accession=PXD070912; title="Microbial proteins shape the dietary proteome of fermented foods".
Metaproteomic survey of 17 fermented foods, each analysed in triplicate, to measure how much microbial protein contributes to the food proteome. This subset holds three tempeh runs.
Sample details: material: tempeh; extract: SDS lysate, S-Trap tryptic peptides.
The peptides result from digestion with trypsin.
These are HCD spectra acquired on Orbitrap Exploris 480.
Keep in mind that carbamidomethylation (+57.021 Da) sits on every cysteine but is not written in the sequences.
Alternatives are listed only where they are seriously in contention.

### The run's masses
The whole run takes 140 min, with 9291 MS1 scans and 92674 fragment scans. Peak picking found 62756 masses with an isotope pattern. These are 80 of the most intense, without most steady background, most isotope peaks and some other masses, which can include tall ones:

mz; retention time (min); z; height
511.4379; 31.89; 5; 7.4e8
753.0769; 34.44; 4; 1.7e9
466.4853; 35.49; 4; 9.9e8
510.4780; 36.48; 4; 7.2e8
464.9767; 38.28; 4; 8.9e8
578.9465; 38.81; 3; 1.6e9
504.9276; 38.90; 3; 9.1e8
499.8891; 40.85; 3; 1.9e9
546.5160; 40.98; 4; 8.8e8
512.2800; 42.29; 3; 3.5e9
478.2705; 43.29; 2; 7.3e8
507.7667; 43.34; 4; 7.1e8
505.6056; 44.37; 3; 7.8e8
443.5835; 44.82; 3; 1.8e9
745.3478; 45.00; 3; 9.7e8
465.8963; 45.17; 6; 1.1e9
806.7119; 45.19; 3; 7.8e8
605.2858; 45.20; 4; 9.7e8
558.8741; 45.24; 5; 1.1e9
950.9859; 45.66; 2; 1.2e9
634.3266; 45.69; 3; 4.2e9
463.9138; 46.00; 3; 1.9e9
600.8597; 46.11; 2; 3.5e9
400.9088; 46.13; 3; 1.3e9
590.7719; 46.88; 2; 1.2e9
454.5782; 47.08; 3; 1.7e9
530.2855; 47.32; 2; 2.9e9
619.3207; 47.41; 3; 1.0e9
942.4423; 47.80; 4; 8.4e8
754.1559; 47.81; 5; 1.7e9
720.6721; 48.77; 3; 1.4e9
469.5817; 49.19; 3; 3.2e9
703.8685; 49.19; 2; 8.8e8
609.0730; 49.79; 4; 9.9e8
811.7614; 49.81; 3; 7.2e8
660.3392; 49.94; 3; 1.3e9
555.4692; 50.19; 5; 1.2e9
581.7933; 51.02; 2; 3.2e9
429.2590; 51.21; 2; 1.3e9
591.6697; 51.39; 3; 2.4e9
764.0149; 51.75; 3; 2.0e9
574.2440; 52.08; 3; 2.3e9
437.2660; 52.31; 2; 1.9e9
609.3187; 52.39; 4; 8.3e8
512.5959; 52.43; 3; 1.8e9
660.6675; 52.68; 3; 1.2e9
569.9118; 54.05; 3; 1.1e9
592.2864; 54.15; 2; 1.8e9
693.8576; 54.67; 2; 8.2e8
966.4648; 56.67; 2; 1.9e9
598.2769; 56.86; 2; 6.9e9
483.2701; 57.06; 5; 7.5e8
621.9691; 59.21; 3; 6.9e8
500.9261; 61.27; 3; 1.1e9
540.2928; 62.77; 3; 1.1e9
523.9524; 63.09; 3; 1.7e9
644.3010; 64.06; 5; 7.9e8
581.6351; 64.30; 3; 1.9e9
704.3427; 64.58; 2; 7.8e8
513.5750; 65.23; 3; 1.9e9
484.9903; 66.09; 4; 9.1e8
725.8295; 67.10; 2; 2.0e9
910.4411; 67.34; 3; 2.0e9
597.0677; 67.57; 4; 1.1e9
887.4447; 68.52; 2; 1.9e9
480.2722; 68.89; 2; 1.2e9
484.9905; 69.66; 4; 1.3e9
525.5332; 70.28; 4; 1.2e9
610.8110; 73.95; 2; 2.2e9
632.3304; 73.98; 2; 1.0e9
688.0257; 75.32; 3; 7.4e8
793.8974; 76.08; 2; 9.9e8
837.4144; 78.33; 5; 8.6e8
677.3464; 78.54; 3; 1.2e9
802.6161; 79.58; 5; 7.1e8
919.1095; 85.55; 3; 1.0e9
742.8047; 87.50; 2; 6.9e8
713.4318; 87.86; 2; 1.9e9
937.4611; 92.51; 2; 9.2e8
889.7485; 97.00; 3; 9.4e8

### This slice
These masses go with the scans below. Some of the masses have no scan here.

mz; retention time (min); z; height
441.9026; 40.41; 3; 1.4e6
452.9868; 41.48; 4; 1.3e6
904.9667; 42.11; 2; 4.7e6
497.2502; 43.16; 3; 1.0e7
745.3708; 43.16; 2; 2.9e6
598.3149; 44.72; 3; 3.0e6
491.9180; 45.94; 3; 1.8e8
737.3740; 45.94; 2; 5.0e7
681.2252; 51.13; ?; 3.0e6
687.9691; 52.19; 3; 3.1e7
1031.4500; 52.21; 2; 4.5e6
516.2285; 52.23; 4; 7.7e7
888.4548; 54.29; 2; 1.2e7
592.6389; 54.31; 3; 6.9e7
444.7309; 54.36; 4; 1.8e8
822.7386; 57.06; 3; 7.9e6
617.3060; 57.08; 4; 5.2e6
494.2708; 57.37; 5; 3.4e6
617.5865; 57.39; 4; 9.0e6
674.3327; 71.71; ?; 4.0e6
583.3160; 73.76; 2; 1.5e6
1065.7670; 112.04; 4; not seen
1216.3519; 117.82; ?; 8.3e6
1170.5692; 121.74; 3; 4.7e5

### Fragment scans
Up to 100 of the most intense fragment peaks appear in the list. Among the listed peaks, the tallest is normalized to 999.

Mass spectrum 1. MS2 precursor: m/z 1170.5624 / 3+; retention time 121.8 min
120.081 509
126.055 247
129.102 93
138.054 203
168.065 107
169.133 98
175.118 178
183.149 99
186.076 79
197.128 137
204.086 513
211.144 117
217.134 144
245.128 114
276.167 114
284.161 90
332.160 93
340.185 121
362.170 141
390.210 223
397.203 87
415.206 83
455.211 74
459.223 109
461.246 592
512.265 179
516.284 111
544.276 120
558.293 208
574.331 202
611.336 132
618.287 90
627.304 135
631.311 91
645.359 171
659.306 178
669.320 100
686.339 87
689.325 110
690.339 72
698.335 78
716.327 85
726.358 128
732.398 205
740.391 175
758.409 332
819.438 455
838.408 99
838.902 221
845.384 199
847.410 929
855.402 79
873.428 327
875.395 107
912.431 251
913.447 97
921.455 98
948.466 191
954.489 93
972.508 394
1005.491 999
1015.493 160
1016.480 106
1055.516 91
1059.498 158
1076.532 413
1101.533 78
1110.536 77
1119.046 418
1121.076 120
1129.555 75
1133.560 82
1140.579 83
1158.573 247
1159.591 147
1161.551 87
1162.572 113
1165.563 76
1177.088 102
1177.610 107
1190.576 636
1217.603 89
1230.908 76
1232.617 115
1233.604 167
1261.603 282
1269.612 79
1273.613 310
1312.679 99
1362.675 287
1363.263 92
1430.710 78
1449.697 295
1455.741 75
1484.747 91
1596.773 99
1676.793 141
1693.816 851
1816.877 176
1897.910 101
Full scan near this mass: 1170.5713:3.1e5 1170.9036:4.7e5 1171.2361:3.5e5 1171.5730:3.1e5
Suggested sequence: VFDPVSLDVWDPLEGFPFSTANAGESSAIANTR
Confidence in the match: 99%
Peaks accounted for:
imm. F: 120.081
int. PV-CO: 169.133
y1: 175.118
int. PL-CO: 183.149
int. PV: 197.128
int. PL: 211.144
int. FP-CO: 217.134
int. FP: 245.128
y2: 276.167
int. PVS: 284.161
int. PFS: 332.160
int. PLE: 340.185
b3: 362.170
y3: 390.210
int. DPLE: 455.211
b4: 459.223
y4: 461.246
int. PLEGF: 544.276
b5: 558.293
y5: 574.331
int. PVSLDV: 611.336
int. PFSTAN: 618.287
b6-H2O: 627.304
y13++: 631.311
y6: 645.359
y7: 732.398
b7-H2O: 740.391
b7: 758.409
y8: 819.438
y17-H2O++: 838.408
y17-NH3++: 838.902
y17++: 847.410
b8: 873.428
y18-NH3++: 912.431
y9: 948.466
b9-H2O: 954.489
b9: 972.508
y10: 1005.491
y11-NH3: 1059.498
y11: 1076.532
y22-NH3++: 1110.536
y22++: 1119.046
b10-H2O: 1140.579
b10: 1158.573
y12: 1190.576
y13: 1261.603
y24++: 1269.612
b11: 1273.613
y14: 1362.675
y15: 1449.697
y16: 1596.773
y17-NH3: 1676.793
y17: 1693.816
b16: 1816.877
y19: 1897.910

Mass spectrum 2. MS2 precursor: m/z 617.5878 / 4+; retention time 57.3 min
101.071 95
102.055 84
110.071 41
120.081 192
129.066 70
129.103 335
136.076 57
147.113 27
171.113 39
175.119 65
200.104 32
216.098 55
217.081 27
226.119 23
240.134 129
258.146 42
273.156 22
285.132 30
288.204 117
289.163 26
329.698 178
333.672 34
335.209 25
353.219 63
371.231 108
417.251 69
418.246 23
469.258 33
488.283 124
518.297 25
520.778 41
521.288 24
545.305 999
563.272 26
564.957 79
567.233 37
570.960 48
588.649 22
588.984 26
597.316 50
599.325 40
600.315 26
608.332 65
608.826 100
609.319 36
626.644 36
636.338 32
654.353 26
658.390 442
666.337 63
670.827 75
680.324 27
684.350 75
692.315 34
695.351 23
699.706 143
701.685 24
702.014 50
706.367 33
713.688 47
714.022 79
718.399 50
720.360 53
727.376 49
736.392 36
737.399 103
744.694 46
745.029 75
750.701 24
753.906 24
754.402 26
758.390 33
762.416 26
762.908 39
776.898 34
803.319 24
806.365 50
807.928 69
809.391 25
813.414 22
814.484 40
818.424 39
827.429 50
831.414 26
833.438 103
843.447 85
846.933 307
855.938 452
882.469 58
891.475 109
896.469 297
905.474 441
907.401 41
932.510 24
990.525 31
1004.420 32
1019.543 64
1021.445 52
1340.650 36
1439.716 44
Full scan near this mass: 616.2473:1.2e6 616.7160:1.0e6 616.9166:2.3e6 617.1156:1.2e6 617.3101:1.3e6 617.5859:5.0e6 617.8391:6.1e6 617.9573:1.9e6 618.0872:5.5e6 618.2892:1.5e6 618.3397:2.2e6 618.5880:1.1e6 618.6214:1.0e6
Suggested sequence: EKLPADKAVTREDAEGVIGAELR
Confidence in the match: 99%
Peaks accounted for:
int. GA-CO: 101.071
a1: 102.055
int. GA: 129.066
int. AV: 171.113
y1: 175.119
b2-H2O: 240.134
b2: 258.146
y5++: 273.156
y2: 288.204
y6++: 329.698
b3-H2O: 353.219
b3: 371.231
y3: 417.251
y4: 488.283
b10-H2O++: 518.297
y5: 545.305
b16+++: 570.960
b6-H2O: 636.338
b6: 654.353
y6: 658.390
y20+++: 699.706
y21+++: 737.399
b14-H2O++: 753.906
b14-H2O++ isotope: 754.402
y14++: 758.390
b14++: 762.908
y15++: 807.928
y8: 814.484
b15-H2O++: 818.424
b15++: 827.429
y16++: 843.447
b16-H2O++: 846.933
b16++: 855.938
b17-H2O++: 896.469
b17++: 905.474
b19++: 990.525
Likely co-fragmented peptide: HFLAQSFNTNEDTAEK (3+), giving y1 147.113, b4 469.258, y5 563.272, b5 597.316, b6 684.350, y6 692.315, b7 831.414, y8 907.401, y9 1021.445

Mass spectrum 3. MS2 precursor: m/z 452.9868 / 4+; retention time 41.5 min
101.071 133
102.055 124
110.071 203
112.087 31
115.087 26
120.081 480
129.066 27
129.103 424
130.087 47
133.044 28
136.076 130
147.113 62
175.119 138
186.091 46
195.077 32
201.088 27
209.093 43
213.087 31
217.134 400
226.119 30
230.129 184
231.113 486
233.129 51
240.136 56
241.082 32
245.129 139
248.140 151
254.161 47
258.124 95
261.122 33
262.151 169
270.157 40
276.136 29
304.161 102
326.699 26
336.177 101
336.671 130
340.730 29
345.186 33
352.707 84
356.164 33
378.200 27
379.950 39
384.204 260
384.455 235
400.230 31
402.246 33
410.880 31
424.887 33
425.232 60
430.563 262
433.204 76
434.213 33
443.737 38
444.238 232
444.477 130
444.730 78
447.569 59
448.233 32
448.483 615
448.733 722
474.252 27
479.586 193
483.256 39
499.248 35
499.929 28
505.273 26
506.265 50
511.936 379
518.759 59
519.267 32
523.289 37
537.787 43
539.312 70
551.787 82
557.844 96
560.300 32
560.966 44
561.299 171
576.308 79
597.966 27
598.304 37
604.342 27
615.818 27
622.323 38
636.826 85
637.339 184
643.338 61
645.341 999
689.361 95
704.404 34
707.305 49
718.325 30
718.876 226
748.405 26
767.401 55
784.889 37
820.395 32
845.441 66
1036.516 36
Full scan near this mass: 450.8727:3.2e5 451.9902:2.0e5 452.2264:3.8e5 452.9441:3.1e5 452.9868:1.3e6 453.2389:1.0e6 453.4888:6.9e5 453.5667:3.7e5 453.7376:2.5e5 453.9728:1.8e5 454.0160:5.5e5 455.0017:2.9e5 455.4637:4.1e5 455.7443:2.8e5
Suggested sequence: QFPFPRP(+15.99)PHQKEER
Confidence in the match: 30%
Lower-ranked matches: QFPFPRPP(+15.99)HQKEER - 25%; QFPFPRPPH(+15.99)QKEER - 15%
Peaks accounted for (first sequence):
a1: 101.071
imm. E: 102.055
imm. H: 110.071
imm. R-NH3: 112.087
imm. F: 120.081
y1: 175.119
int. FP-CO: 217.134
int. FP: 245.129
a2: 248.140
int. PR: 254.161
b2-H2O: 258.124
int. RP(+15.99): 270.157
b2: 276.136
y2: 304.161
y5-H2O++: 336.177
y5-NH3++: 336.671
y5++: 345.186
b3-NH3: 356.164
b6-H2O++: 378.200
y12++++: 384.204
y12++++ isotope: 384.455
y10+++: 430.563
y3: 433.204
b7++: 443.737
precursor-H2O++++: 448.483
precursor-NH3++++: 448.733
y11+++: 479.586
b8-H2O++: 483.256
y12+++: 511.936
y8++: 518.759
b9-H2O++: 551.787
y13+++: 560.966
y4: 561.299
b10-H2O++: 615.818
y10-NH3++: 636.826
y10++: 645.341
y5: 689.361
y11++: 718.876
y12++: 767.401
y8: 1036.516

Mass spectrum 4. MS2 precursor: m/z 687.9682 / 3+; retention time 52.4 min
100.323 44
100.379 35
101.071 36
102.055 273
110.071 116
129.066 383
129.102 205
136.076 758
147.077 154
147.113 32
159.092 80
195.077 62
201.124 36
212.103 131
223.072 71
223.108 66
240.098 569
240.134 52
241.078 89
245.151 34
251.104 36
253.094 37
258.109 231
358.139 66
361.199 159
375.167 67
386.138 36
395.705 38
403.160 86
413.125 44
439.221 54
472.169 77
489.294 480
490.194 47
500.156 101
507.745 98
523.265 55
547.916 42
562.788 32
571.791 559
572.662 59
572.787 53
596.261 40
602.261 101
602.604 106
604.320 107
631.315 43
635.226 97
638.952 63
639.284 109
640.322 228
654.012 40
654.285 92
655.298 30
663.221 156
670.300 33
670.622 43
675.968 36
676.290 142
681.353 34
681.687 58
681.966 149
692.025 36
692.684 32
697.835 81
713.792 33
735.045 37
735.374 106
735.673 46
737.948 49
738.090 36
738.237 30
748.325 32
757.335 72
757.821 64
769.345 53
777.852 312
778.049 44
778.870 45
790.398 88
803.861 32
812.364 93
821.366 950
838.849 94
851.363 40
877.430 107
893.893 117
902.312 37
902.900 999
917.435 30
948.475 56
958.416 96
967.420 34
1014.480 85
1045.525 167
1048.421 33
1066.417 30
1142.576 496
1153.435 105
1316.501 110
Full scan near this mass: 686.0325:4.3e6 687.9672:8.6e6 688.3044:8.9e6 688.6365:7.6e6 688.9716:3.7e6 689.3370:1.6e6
Suggested sequence: EQYSCDHPPASWDWRK
Confidence in the match: 99%
Peaks accounted for:
imm. Q: 101.071
a1: 102.055
imm. H: 110.071
y1-H2O: 129.102
imm. Y: 136.076
y1: 147.113
imm. W: 159.092
int. YS-CO: 223.108
b2-H2O: 240.098
y3++: 245.151
int. YS: 251.104
int. DH: 253.094
b2: 258.109
y5++: 395.705
b3-H2O: 403.160
int. CDH: 413.125
y6++: 439.221
y3: 489.294
b4-H2O: 490.194
int. SCDH: 500.156
y8++: 523.265
y13+++: 547.916
y9-H2O++: 562.788
y9++: 571.791
y4: 604.320
y10-H2O++: 631.315
y10++: 640.322
int. PPASWD: 654.285
precursor-H2O+++: 681.966
y11++: 697.835
y12-NH3++: 769.345
y12++: 777.852
y5: 790.398
y13-H2O++: 812.364
y13++: 821.366
y6: 877.430
y14-H2O++: 893.893
b7-H2O: 902.312
y14++: 902.900
y7: 948.475
y15-NH3++: 958.416
y8: 1045.525
y9: 1142.576

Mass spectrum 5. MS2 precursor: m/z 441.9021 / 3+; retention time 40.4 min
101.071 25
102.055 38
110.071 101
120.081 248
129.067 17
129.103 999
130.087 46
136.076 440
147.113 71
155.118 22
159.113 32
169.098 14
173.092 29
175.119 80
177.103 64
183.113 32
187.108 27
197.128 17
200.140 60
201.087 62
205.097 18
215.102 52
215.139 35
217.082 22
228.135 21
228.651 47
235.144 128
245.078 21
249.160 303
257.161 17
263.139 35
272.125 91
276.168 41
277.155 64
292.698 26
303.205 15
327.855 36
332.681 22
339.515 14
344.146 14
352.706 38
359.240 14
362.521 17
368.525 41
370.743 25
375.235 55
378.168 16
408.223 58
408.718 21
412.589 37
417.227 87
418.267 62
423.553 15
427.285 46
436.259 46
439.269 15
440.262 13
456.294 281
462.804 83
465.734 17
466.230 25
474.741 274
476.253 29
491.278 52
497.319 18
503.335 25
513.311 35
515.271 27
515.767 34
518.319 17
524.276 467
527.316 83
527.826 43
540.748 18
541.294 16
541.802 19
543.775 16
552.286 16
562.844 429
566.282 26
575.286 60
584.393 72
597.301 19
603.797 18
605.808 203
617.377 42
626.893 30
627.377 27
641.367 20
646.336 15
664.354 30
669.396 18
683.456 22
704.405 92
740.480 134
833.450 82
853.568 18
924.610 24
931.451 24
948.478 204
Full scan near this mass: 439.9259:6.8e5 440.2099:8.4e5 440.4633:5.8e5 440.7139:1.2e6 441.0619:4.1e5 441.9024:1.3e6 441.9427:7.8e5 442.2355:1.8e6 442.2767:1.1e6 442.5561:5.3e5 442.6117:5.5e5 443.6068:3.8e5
Suggested sequence: LYVDESNKVTR
Confidence in the match: 99%
Peaks accounted for:
imm. E: 102.055
imm. Y: 136.076
y1: 175.119
a2: 249.160
y2: 276.168
b2: 277.155
int. VDE: 344.146
y6++: 352.706
y3: 375.235
int. YVD: 378.168
y7-H2O++: 408.223
y7-NH3++: 408.718
y7++: 417.227
y8-H2O++: 465.734
b8-H2O++: 466.230
y8++: 474.741
y4: 503.335
y9-H2O++: 515.271
b9-H2O++: 515.767
y9++: 524.276
y10++: 605.808
y5: 617.377
y6: 704.405
y7: 833.450
b8-H2O: 931.451
y8: 948.478

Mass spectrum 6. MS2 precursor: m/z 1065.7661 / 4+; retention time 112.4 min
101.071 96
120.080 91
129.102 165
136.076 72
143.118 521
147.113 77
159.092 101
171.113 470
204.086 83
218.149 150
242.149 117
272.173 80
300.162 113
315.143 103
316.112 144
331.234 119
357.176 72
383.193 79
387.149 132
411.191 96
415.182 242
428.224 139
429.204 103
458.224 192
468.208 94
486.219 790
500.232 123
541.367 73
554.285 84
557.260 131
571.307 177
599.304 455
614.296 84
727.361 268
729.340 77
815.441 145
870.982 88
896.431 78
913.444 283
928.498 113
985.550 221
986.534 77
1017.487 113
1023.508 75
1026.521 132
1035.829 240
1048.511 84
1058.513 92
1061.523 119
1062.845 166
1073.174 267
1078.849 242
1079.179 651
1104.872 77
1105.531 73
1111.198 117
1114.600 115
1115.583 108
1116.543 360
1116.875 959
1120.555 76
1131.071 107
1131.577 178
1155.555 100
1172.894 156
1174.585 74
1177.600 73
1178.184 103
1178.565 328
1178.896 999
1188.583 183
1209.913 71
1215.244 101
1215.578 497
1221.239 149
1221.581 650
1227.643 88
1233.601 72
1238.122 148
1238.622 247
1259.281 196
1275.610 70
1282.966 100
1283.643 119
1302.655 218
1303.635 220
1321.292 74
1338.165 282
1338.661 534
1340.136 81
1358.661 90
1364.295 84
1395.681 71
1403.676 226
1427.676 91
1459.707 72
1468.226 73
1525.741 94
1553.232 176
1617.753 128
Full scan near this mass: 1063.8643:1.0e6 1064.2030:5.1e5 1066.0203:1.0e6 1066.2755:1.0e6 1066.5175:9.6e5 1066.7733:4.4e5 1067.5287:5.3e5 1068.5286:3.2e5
Suggested sequence: AVEDAIQWLEGNQMAEVDEFEDKQKELEGICNPIIAK
Confidence in the match: 99%
Peaks accounted for:
imm. Q: 101.071
imm. F: 120.080
y1-H2O: 129.102
a2: 143.118
y1: 147.113
imm. W: 159.092
b2: 171.113
y2: 218.149
int. IQ: 242.149
int. QW: 315.143
int. EDA: 316.112
y3: 331.234
b4: 415.182
a5: 458.224
b5-H2O: 468.208
b5: 486.219
y5: 541.367
a6: 571.307
b6: 599.304
b7: 727.361
y7: 815.441
y15++: 870.982
b8-NH3: 896.431
b8: 913.444
y16++: 928.498
y9: 985.550
b9: 1026.521
y27+++: 1035.829
precursor-NH3++++: 1061.523
y28+++: 1078.849
y28+++ isotope: 1079.179
y10: 1114.600
y29+++: 1116.543
y29+++ isotope: 1116.875
y19++: 1131.071
y19++ isotope: 1131.577
b10: 1155.555
y30+++: 1178.565
y30+++ isotope: 1178.896
y20++: 1188.583
y31+++: 1221.239
y21++: 1238.122
y21++ isotope: 1238.622
y22++: 1302.655
y23++: 1338.165
y23++ isotope: 1338.661
y24++: 1403.676
y27++: 1553.232
y28++: 1617.753

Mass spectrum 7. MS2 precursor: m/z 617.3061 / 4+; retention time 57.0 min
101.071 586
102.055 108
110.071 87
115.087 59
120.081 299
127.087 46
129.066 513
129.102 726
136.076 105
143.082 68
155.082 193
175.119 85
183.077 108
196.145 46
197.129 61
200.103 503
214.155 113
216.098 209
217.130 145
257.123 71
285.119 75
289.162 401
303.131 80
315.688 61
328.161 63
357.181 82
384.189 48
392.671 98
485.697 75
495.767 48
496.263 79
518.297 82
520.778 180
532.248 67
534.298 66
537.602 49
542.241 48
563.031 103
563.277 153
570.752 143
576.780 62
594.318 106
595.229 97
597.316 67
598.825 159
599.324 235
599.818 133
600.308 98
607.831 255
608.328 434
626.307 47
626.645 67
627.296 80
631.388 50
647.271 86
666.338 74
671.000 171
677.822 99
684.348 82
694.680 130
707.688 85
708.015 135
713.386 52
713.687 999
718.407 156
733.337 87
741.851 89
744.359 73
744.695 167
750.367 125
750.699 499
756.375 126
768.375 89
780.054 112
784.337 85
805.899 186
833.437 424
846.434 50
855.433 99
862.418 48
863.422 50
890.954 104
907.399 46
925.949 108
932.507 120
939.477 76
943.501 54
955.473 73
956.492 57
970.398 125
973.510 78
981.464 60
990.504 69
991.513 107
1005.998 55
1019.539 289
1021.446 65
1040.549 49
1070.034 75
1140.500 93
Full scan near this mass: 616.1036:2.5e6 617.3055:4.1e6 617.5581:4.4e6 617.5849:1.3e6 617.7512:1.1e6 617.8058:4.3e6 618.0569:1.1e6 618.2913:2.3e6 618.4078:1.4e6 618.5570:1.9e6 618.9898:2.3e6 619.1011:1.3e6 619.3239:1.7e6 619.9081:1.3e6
Suggested sequence: GAAQGATEAVKQTLGLGEHDQDNR
Confidence in the match: 99%
Peaks accounted for:
a2: 101.071
imm. E: 102.055
imm. H: 110.071
int. AA-CO: 115.087
b2: 129.066
int. AA: 143.082
y1: 175.119
b3: 200.103
int. AQG: 257.123
y2: 289.162
b4: 328.161
y6++: 392.671
y4: 532.248
y14+++: 537.602
y9++: 542.241
y10++: 570.752
y11++: 627.296
y5: 647.271
y18+++: 671.000
y12++: 677.822
y19+++: 694.680
y20+++: 713.687
y13-NH3++: 733.337
y13++: 741.851
y21+++: 756.375
y22+++: 780.054
y6: 784.337
y14++: 805.899
y15-H2O++: 846.434
y15++: 855.433
y16++: 890.954
y17++: 955.473
y8: 970.398
y18++: 1005.998
y20++: 1070.034
y10: 1140.500

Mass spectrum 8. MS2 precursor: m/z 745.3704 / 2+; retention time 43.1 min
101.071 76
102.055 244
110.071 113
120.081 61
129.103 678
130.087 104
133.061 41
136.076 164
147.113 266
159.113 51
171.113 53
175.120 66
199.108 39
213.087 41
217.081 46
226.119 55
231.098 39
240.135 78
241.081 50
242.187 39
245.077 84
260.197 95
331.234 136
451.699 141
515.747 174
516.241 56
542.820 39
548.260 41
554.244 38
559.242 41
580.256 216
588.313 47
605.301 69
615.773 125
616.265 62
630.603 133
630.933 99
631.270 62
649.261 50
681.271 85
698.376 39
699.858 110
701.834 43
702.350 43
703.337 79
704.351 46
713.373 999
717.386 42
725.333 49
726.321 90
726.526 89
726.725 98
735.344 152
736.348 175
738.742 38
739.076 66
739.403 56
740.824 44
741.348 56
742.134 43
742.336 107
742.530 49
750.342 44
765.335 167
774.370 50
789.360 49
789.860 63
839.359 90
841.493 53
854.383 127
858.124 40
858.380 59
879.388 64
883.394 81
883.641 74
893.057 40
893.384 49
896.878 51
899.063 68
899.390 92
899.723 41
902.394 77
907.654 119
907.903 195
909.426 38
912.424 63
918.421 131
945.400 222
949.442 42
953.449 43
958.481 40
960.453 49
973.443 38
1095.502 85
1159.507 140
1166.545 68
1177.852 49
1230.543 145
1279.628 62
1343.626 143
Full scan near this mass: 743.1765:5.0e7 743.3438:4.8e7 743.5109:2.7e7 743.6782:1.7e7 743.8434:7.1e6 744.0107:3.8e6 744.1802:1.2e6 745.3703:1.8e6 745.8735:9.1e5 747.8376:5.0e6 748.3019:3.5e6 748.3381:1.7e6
Suggested sequence: M(+15.99)EESRPGAVADALK
Confidence in the match: 75%
Peaks accounted for:
imm. E: 102.055
y1-H2O: 129.103
y1-NH3: 130.087
y1: 147.113
b2-CH4SO: 213.087
y2-H2O: 242.187
y2: 260.197
y3: 331.234
b11++: 580.256
b12++: 615.773
b5: 649.261
precursor-CH4SO++: 713.373
b9: 973.443
b11-CH4SO: 1095.502
b11: 1159.507
b12-CH4SO: 1166.545
b12: 1230.543
b13-CH4SO: 1279.628
b13: 1343.626

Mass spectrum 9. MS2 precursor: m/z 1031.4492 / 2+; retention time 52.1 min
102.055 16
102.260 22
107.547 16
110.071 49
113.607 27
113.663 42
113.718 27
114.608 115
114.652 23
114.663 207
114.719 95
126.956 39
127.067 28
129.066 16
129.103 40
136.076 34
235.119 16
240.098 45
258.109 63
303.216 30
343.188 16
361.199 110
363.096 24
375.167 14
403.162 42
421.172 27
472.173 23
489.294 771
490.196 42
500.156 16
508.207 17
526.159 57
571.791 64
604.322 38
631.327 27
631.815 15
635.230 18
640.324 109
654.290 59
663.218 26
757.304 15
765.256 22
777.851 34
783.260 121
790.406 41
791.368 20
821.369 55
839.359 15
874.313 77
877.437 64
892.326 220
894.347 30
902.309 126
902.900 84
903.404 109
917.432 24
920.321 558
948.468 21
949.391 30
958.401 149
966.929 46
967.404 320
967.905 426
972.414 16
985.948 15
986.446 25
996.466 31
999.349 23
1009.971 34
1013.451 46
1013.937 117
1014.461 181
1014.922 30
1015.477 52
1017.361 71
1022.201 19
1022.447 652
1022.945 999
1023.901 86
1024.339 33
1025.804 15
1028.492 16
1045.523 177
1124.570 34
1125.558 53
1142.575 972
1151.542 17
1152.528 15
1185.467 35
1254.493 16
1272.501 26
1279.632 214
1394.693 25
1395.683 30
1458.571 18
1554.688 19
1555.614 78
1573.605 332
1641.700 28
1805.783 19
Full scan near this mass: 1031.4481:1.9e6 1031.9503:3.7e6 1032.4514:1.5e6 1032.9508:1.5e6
The same neutral mass as scan 4, at another charge and at about the same time. The peaks in common include scan 4's y7, y8, y9, y9++, y10++, y12++, y13++ and y14++.
Suggested sequence: EQYSCDHPPASWDWRK
Confidence in the match: 99%
Peaks accounted for:
a1: 102.055
imm. H: 110.071
y1-H2O: 129.103
imm. Y: 136.076
int. HP: 235.119
b2-H2O: 240.098
b2: 258.109
y2: 303.216
int. WR: 343.188
int. SCD: 363.096
b3-H2O: 403.162
b3: 421.172
y3: 489.294
b4-H2O: 490.196
int. SCDH: 500.156
b4: 508.207
int. YSCD: 526.159
y9++: 571.791
y4: 604.322
y10-H2O++: 631.327
y10-NH3++: 631.815
y10++: 640.324
int. PPASWD: 654.290
b6-H2O: 765.256
y12++: 777.851
b6: 783.260
y5: 790.406
y13++: 821.369
y6: 877.437
a7: 892.326
b7-H2O: 902.309
y14++: 902.900
y14++ isotope: 903.404
b7: 920.321
y7: 948.468
b15-H2O++: 949.391
b15++: 958.401
y15++: 966.929
b8-H2O: 999.349
b8: 1017.361
precursor-H2O++: 1022.447
precursor-NH3++: 1022.945
y8-NH3: 1028.492
y8: 1045.523
y9-H2O: 1124.570
y9-NH3: 1125.558
y9: 1142.575
b10: 1185.467
b11-H2O: 1254.493
b11: 1272.501
y10: 1279.632
b12: 1458.571
y12: 1554.688
b13-H2O: 1555.614
b13: 1573.605
y13: 1641.700

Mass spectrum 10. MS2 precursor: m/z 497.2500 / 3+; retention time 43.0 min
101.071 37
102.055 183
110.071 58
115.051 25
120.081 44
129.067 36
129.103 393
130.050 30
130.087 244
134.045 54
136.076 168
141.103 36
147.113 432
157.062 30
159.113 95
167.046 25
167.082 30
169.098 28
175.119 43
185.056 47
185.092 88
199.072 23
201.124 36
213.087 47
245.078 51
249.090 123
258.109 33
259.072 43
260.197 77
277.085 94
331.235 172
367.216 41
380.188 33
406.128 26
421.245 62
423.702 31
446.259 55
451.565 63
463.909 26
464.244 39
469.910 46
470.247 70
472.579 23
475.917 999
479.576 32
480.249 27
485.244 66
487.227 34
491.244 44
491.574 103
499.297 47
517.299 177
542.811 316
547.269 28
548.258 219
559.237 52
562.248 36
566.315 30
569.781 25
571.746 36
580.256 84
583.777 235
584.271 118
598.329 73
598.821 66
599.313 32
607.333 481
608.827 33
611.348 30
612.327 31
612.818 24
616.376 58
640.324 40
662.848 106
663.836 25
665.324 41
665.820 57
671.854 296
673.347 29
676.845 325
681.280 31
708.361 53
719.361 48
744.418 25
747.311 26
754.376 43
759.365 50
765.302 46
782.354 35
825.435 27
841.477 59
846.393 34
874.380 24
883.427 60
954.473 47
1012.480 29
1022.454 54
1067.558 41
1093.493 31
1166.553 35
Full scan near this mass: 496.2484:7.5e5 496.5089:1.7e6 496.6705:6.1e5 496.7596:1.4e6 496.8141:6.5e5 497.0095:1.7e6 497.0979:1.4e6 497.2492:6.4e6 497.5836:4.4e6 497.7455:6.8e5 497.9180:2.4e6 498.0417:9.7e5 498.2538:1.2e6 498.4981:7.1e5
Suggested sequence: M(+15.99)EESRPGAVADALK
Confidence in the match: 99%
Peaks accounted for:
imm. E: 102.055
y1-H2O: 129.103
y1-NH3: 130.087
y1: 147.113
b2-CH4SO: 213.087
a2: 249.090
int. ADA: 258.109
b2-H2O: 259.072
y2: 260.197
b2: 277.085
y3: 331.235
b3: 406.128
y9++: 421.245
y4: 446.259
precursor-CH4SO+++: 475.917
b9++: 487.227
precursor-H2O+++: 491.244
precursor-NH3+++: 491.574
y10++: 499.297
y5: 517.299
y11++: 542.811
b11-NH3++: 571.746
b11++: 580.256
y12-H2O++: 598.329
y12-NH3++: 598.821
y12++: 607.333
y6: 616.376
y13-H2O++: 662.848
y13++: 671.854
y8: 744.418
y9: 841.477
b8: 874.380
b12-CH4SO: 1166.553

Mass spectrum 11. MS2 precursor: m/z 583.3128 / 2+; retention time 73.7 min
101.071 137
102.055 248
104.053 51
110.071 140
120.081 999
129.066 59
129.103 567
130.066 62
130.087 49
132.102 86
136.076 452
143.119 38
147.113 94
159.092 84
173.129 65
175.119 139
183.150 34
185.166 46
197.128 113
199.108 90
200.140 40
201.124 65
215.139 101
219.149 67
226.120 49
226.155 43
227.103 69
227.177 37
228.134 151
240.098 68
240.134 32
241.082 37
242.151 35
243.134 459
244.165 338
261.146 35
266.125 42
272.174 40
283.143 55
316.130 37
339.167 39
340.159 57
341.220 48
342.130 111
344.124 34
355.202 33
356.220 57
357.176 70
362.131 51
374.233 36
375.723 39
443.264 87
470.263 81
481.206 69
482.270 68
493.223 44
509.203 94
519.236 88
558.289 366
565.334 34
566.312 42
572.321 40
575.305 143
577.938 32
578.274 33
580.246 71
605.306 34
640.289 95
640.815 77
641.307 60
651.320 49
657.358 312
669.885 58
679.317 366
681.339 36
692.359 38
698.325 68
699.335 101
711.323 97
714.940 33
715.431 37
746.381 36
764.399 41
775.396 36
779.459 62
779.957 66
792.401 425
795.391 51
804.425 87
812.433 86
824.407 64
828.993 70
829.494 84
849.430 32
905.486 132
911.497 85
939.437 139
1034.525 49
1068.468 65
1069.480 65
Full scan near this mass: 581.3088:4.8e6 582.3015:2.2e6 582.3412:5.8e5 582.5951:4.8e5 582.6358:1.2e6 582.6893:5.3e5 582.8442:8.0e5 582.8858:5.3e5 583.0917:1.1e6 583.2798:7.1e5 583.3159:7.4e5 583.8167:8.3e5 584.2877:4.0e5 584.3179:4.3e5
Suggested sequence: HQQEGVILEL
Confidence in the match: 98%
Peaks accounted for:
imm. Q: 101.071
imm. E: 102.055
imm. H: 110.071
y1: 132.102
y2-H2O: 243.134
y2: 261.146
b2: 266.125
b6++: 340.159
y3-H2O: 356.220
y3: 374.233
b5: 580.246
a6: 651.320
b6: 679.317
b7: 792.401
b8: 905.486
b9: 1034.525

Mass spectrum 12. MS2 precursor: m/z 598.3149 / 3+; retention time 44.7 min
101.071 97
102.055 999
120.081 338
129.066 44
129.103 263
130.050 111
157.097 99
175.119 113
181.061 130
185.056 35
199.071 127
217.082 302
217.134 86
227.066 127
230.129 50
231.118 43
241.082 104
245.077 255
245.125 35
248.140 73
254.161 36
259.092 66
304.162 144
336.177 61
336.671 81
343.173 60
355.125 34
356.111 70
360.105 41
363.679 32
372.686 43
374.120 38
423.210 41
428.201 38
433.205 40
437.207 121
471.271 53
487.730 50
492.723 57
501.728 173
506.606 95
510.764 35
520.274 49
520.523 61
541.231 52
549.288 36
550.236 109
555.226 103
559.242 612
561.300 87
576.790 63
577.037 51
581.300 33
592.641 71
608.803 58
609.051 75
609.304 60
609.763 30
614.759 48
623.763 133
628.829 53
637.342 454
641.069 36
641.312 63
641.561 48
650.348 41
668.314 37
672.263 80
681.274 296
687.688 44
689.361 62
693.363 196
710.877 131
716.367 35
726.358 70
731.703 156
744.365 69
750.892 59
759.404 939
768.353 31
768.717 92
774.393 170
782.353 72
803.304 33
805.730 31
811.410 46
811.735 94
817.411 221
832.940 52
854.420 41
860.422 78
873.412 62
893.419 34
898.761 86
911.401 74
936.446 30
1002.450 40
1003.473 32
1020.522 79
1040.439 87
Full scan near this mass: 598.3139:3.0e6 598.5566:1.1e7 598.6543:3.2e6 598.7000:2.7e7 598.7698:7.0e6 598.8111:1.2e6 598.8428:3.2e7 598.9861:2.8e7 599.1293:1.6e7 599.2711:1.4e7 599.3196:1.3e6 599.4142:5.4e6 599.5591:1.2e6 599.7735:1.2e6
Suggested sequence: QFPFPRPPHQKEER
Confidence in the match: 99%
Peaks accounted for:
a1: 101.071
imm. E: 102.055
imm. F: 120.081
y1: 175.119
a2: 248.140
y2: 304.162
y5-H2O++: 336.177
y5-NH3++: 336.671
y3: 433.205
y12+++: 506.606
y8++: 510.764
y4: 561.300
precursor-NH3+++: 592.641
y10-NH3++: 628.829
y10++: 637.342
y5: 689.361
y11++: 710.877
y12-NH3++: 750.892
y12++: 759.404
y13++: 832.940
y8: 1020.522

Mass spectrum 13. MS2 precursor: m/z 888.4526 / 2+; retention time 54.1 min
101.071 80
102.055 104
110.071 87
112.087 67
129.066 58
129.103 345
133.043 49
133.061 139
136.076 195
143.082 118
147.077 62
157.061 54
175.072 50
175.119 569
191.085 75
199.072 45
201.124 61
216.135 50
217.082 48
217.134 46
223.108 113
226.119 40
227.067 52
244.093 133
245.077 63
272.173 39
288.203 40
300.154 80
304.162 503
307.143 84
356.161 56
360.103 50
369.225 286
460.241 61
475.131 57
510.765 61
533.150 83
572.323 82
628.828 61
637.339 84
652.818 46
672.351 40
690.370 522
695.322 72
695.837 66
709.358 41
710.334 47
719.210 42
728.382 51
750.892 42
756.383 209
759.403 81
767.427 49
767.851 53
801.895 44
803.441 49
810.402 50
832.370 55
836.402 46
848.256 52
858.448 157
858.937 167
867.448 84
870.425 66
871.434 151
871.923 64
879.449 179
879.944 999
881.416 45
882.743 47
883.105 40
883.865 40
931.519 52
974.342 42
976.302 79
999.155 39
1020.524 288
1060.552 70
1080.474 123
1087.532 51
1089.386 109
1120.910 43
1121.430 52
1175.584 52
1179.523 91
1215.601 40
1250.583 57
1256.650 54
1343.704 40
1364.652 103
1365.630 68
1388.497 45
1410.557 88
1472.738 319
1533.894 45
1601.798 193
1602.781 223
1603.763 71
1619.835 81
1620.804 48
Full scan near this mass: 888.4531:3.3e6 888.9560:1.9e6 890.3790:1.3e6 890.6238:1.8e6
Against scan 12, this peptide measures about 17.03 Da lighter. The peaks in common include scan 12's y1, y2, y8, y8++, y10++ and y12++.
Suggested sequence: (-17.03)-QFPFPRPPHQKEER
Confidence in the match: 99%
Peaks accounted for:
imm. Q: 101.071
imm. E: 102.055
imm. H: 110.071
imm. R-NH3: 112.087
y1: 175.119
y2: 304.162
b3: 356.161
y8++: 510.765
y10-NH3++: 628.828
y10++: 637.339
b11++: 672.351
y12-NH3++: 750.892
b6: 756.383
y12++: 759.403
b7-NH3: 836.402
precursor-H2O++: 879.449
precursor-NH3++: 879.944
y8: 1020.524
b10: 1215.601
y10-NH3: 1256.650
b11: 1343.704
b12: 1472.738
b13: 1601.798

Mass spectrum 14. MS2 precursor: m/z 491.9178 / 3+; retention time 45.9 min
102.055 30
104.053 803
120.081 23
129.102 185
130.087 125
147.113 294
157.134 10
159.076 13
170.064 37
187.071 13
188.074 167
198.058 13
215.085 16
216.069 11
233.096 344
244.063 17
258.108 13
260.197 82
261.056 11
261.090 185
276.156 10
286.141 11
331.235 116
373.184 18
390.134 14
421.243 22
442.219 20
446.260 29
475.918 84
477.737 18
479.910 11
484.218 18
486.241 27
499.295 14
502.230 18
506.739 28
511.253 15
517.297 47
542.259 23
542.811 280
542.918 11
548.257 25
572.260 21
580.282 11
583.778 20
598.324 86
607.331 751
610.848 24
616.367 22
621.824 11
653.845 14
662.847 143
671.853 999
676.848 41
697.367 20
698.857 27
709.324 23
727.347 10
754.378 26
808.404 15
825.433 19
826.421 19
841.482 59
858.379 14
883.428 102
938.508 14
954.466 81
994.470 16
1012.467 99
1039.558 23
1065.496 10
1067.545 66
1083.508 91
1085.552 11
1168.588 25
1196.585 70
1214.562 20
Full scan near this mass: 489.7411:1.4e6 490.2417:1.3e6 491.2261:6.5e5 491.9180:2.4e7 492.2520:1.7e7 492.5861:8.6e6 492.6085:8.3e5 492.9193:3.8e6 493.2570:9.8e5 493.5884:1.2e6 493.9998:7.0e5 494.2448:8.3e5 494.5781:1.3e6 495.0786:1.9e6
Against scan 10, this peptide measures about 16.00 Da lighter. Shared peaks include scan 10's y5, y6, y9, y9++, y10++, y11++, y12++ and y13++. Moved by the same mass, divided by the ion's charge: scan 10's b2 to 261.090, b3 to 390.134, b8 to 858.379, b11++ to 572.260.
Suggested sequence: MEESRPGAVADALK
Confidence in the match: 99%
Peaks accounted for:
imm. E: 102.055
imm. M: 104.053
y1-H2O: 129.102
y1-NH3: 130.087
y1: 147.113
int. AD-CO: 159.076
int. AD: 187.071
a2: 233.096
int. ADA: 258.108
y2: 260.197
b2: 261.090
int. VAD: 286.141
y3: 331.235
int. ESR: 373.184
b3: 390.134
y9++: 421.243
y4: 446.260
precursor-NH3+++: 486.241
y10++: 499.295
int. EESR: 502.230
int. PGAVAD: 511.253
y5: 517.297
y11++: 542.811
b11++: 572.260
y12-H2O++: 598.324
y12++: 607.331
y6: 616.367
y13-H2O++: 662.847
y13++: 671.853
y9: 841.482
b8: 858.379

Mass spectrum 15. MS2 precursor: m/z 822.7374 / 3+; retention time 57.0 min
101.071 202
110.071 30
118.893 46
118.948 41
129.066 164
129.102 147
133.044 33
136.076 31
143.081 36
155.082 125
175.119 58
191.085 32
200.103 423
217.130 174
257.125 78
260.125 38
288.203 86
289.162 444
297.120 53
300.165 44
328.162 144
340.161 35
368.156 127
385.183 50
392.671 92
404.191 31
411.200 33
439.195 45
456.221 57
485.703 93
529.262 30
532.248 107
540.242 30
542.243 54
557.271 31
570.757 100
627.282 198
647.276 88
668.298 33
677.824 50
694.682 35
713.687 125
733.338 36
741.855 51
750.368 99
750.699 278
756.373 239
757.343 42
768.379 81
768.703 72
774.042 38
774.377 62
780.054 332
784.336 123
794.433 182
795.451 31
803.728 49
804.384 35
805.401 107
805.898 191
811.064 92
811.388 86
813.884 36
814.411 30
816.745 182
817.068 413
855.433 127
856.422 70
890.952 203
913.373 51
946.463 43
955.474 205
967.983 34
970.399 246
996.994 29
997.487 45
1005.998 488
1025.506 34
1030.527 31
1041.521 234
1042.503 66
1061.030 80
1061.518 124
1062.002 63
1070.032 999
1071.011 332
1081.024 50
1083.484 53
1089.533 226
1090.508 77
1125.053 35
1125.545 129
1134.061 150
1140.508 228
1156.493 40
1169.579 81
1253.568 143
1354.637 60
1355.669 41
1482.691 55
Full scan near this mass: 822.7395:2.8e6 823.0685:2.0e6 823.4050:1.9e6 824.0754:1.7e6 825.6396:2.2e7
The same neutral mass as scan 7, at another charge and at about the same time. The peaks in common include scan 7's y14++, y15++, y16++, y17++, y18++, y20++, y21+++ and y22+++.
Suggested sequence: GAAQGATEAVKQTLGLGEHDQDNR
Confidence in the match: 99%
Peaks accounted for:
a2: 101.071
imm. H: 110.071
b2: 129.066
int. AA: 143.081
y1: 175.119
b3: 200.103
int. AQG: 257.125
y2: 289.162
a4: 300.165
b4: 328.162
b5-NH3: 368.156
b5: 385.183
y6++: 392.671
y3: 404.191
b6-NH3: 439.195
b6: 456.221
y8++: 485.703
y4: 532.248
b7-NH3: 540.242
y9++: 542.243
b7: 557.271
y10++: 570.757
y5: 647.276
b8-H2O: 668.298
y12++: 677.824
y13-NH3++: 733.338
y13++: 741.855
y21+++: 756.373
b9: 757.343
y22+++: 780.054
y6: 784.336
y23+++: 803.728
y14++: 805.898
precursor-NH3+++: 817.068
y15++: 855.433
b10: 856.422
y16++: 890.952
y7: 913.373
y17-H2O++: 946.463
y17++: 955.474
b20++: 967.983
y8: 970.399
y18-H2O++: 996.994
y18-NH3++: 997.487
y18++: 1005.998
y19++: 1041.521
y20-H2O++: 1061.030
y20-NH3++: 1061.518
y20++: 1070.032
y9: 1083.484
b22++: 1089.533
y21-H2O++: 1125.053
y21-NH3++: 1125.545
y21++: 1134.061
y10: 1140.508
y22++: 1169.579
y12: 1354.637
y13: 1482.691

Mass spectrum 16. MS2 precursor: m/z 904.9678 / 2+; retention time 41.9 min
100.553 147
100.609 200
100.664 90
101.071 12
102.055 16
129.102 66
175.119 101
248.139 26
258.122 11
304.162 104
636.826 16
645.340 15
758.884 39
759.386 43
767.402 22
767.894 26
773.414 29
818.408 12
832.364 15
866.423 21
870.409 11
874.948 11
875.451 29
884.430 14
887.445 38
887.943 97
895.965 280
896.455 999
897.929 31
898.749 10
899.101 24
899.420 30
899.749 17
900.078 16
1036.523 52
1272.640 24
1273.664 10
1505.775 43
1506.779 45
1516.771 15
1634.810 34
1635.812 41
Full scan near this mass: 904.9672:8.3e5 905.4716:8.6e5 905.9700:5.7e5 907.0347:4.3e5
Suggested sequence: QFPFPRP(+15.99)PHQKEER
Confidence in the match: 15%
Lower-ranked matches: QFPFPRPP(+15.99)HQKEER - 15%; QFPFPRPPH(+15.99)QKEER - 10%
Peaks accounted for (first sequence):
a1: 101.071
imm. E: 102.055
y1: 175.119
a2: 248.139
b2-H2O: 258.122
y2: 304.162
y10-NH3++: 636.826
y10++: 645.340
y12-NH3++: 758.884
y12-NH3++ isotope: 759.386
y12++: 767.402
b6: 773.414
precursor-H2O++: 895.965
precursor-NH3++: 896.455
y8: 1036.523
y10-NH3: 1272.640
b12: 1505.775
b12 isotope: 1506.779
y12-NH3: 1516.771
b13: 1634.810
b13 isotope: 1635.812

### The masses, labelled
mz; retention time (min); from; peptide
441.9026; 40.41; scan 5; LYVDESNKVTR
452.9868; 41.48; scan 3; QFPFPRP(+15.99)PHQKEER (only a guess)
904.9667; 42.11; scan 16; QFPFPRP(+15.99)PHQKEER (only a guess)
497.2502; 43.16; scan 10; M(+15.99)EESRPGAVADALK
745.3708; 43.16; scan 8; M(+15.99)EESRPGAVADALK (uncertain)
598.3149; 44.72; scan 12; QFPFPRPPHQKEER
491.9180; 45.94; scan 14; MEESRPGAVADALK
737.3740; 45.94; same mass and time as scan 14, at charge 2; MEESRPGAVADALK
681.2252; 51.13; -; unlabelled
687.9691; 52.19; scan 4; EQYSCDHPPASWDWRK
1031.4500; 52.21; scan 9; EQYSCDHPPASWDWRK
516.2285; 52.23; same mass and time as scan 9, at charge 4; EQYSCDHPPASWDWRK
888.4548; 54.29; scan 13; (-17.03)-QFPFPRPPHQKEER
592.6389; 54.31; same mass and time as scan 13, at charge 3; (-17.03)-QFPFPRPPHQKEER
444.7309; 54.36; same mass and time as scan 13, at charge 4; (-17.03)-QFPFPRPPHQKEER
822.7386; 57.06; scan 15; GAAQGATEAVKQTLGLGEHDQDNR
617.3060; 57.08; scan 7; GAAQGATEAVKQTLGLGEHDQDNR
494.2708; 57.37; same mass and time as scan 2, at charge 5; EKLPADKAVTREDAEGVIGAELR
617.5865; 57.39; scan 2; EKLPADKAVTREDAEGVIGAELR
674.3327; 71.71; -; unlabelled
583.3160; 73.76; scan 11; HQQEGVILEL
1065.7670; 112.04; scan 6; AVEDAIQWLEGNQMAEVDEFEDKQKELEGICNPIIAK
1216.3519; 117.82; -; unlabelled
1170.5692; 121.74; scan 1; VFDPVSLDVWDPLEGFPFSTANAGESSAIANTR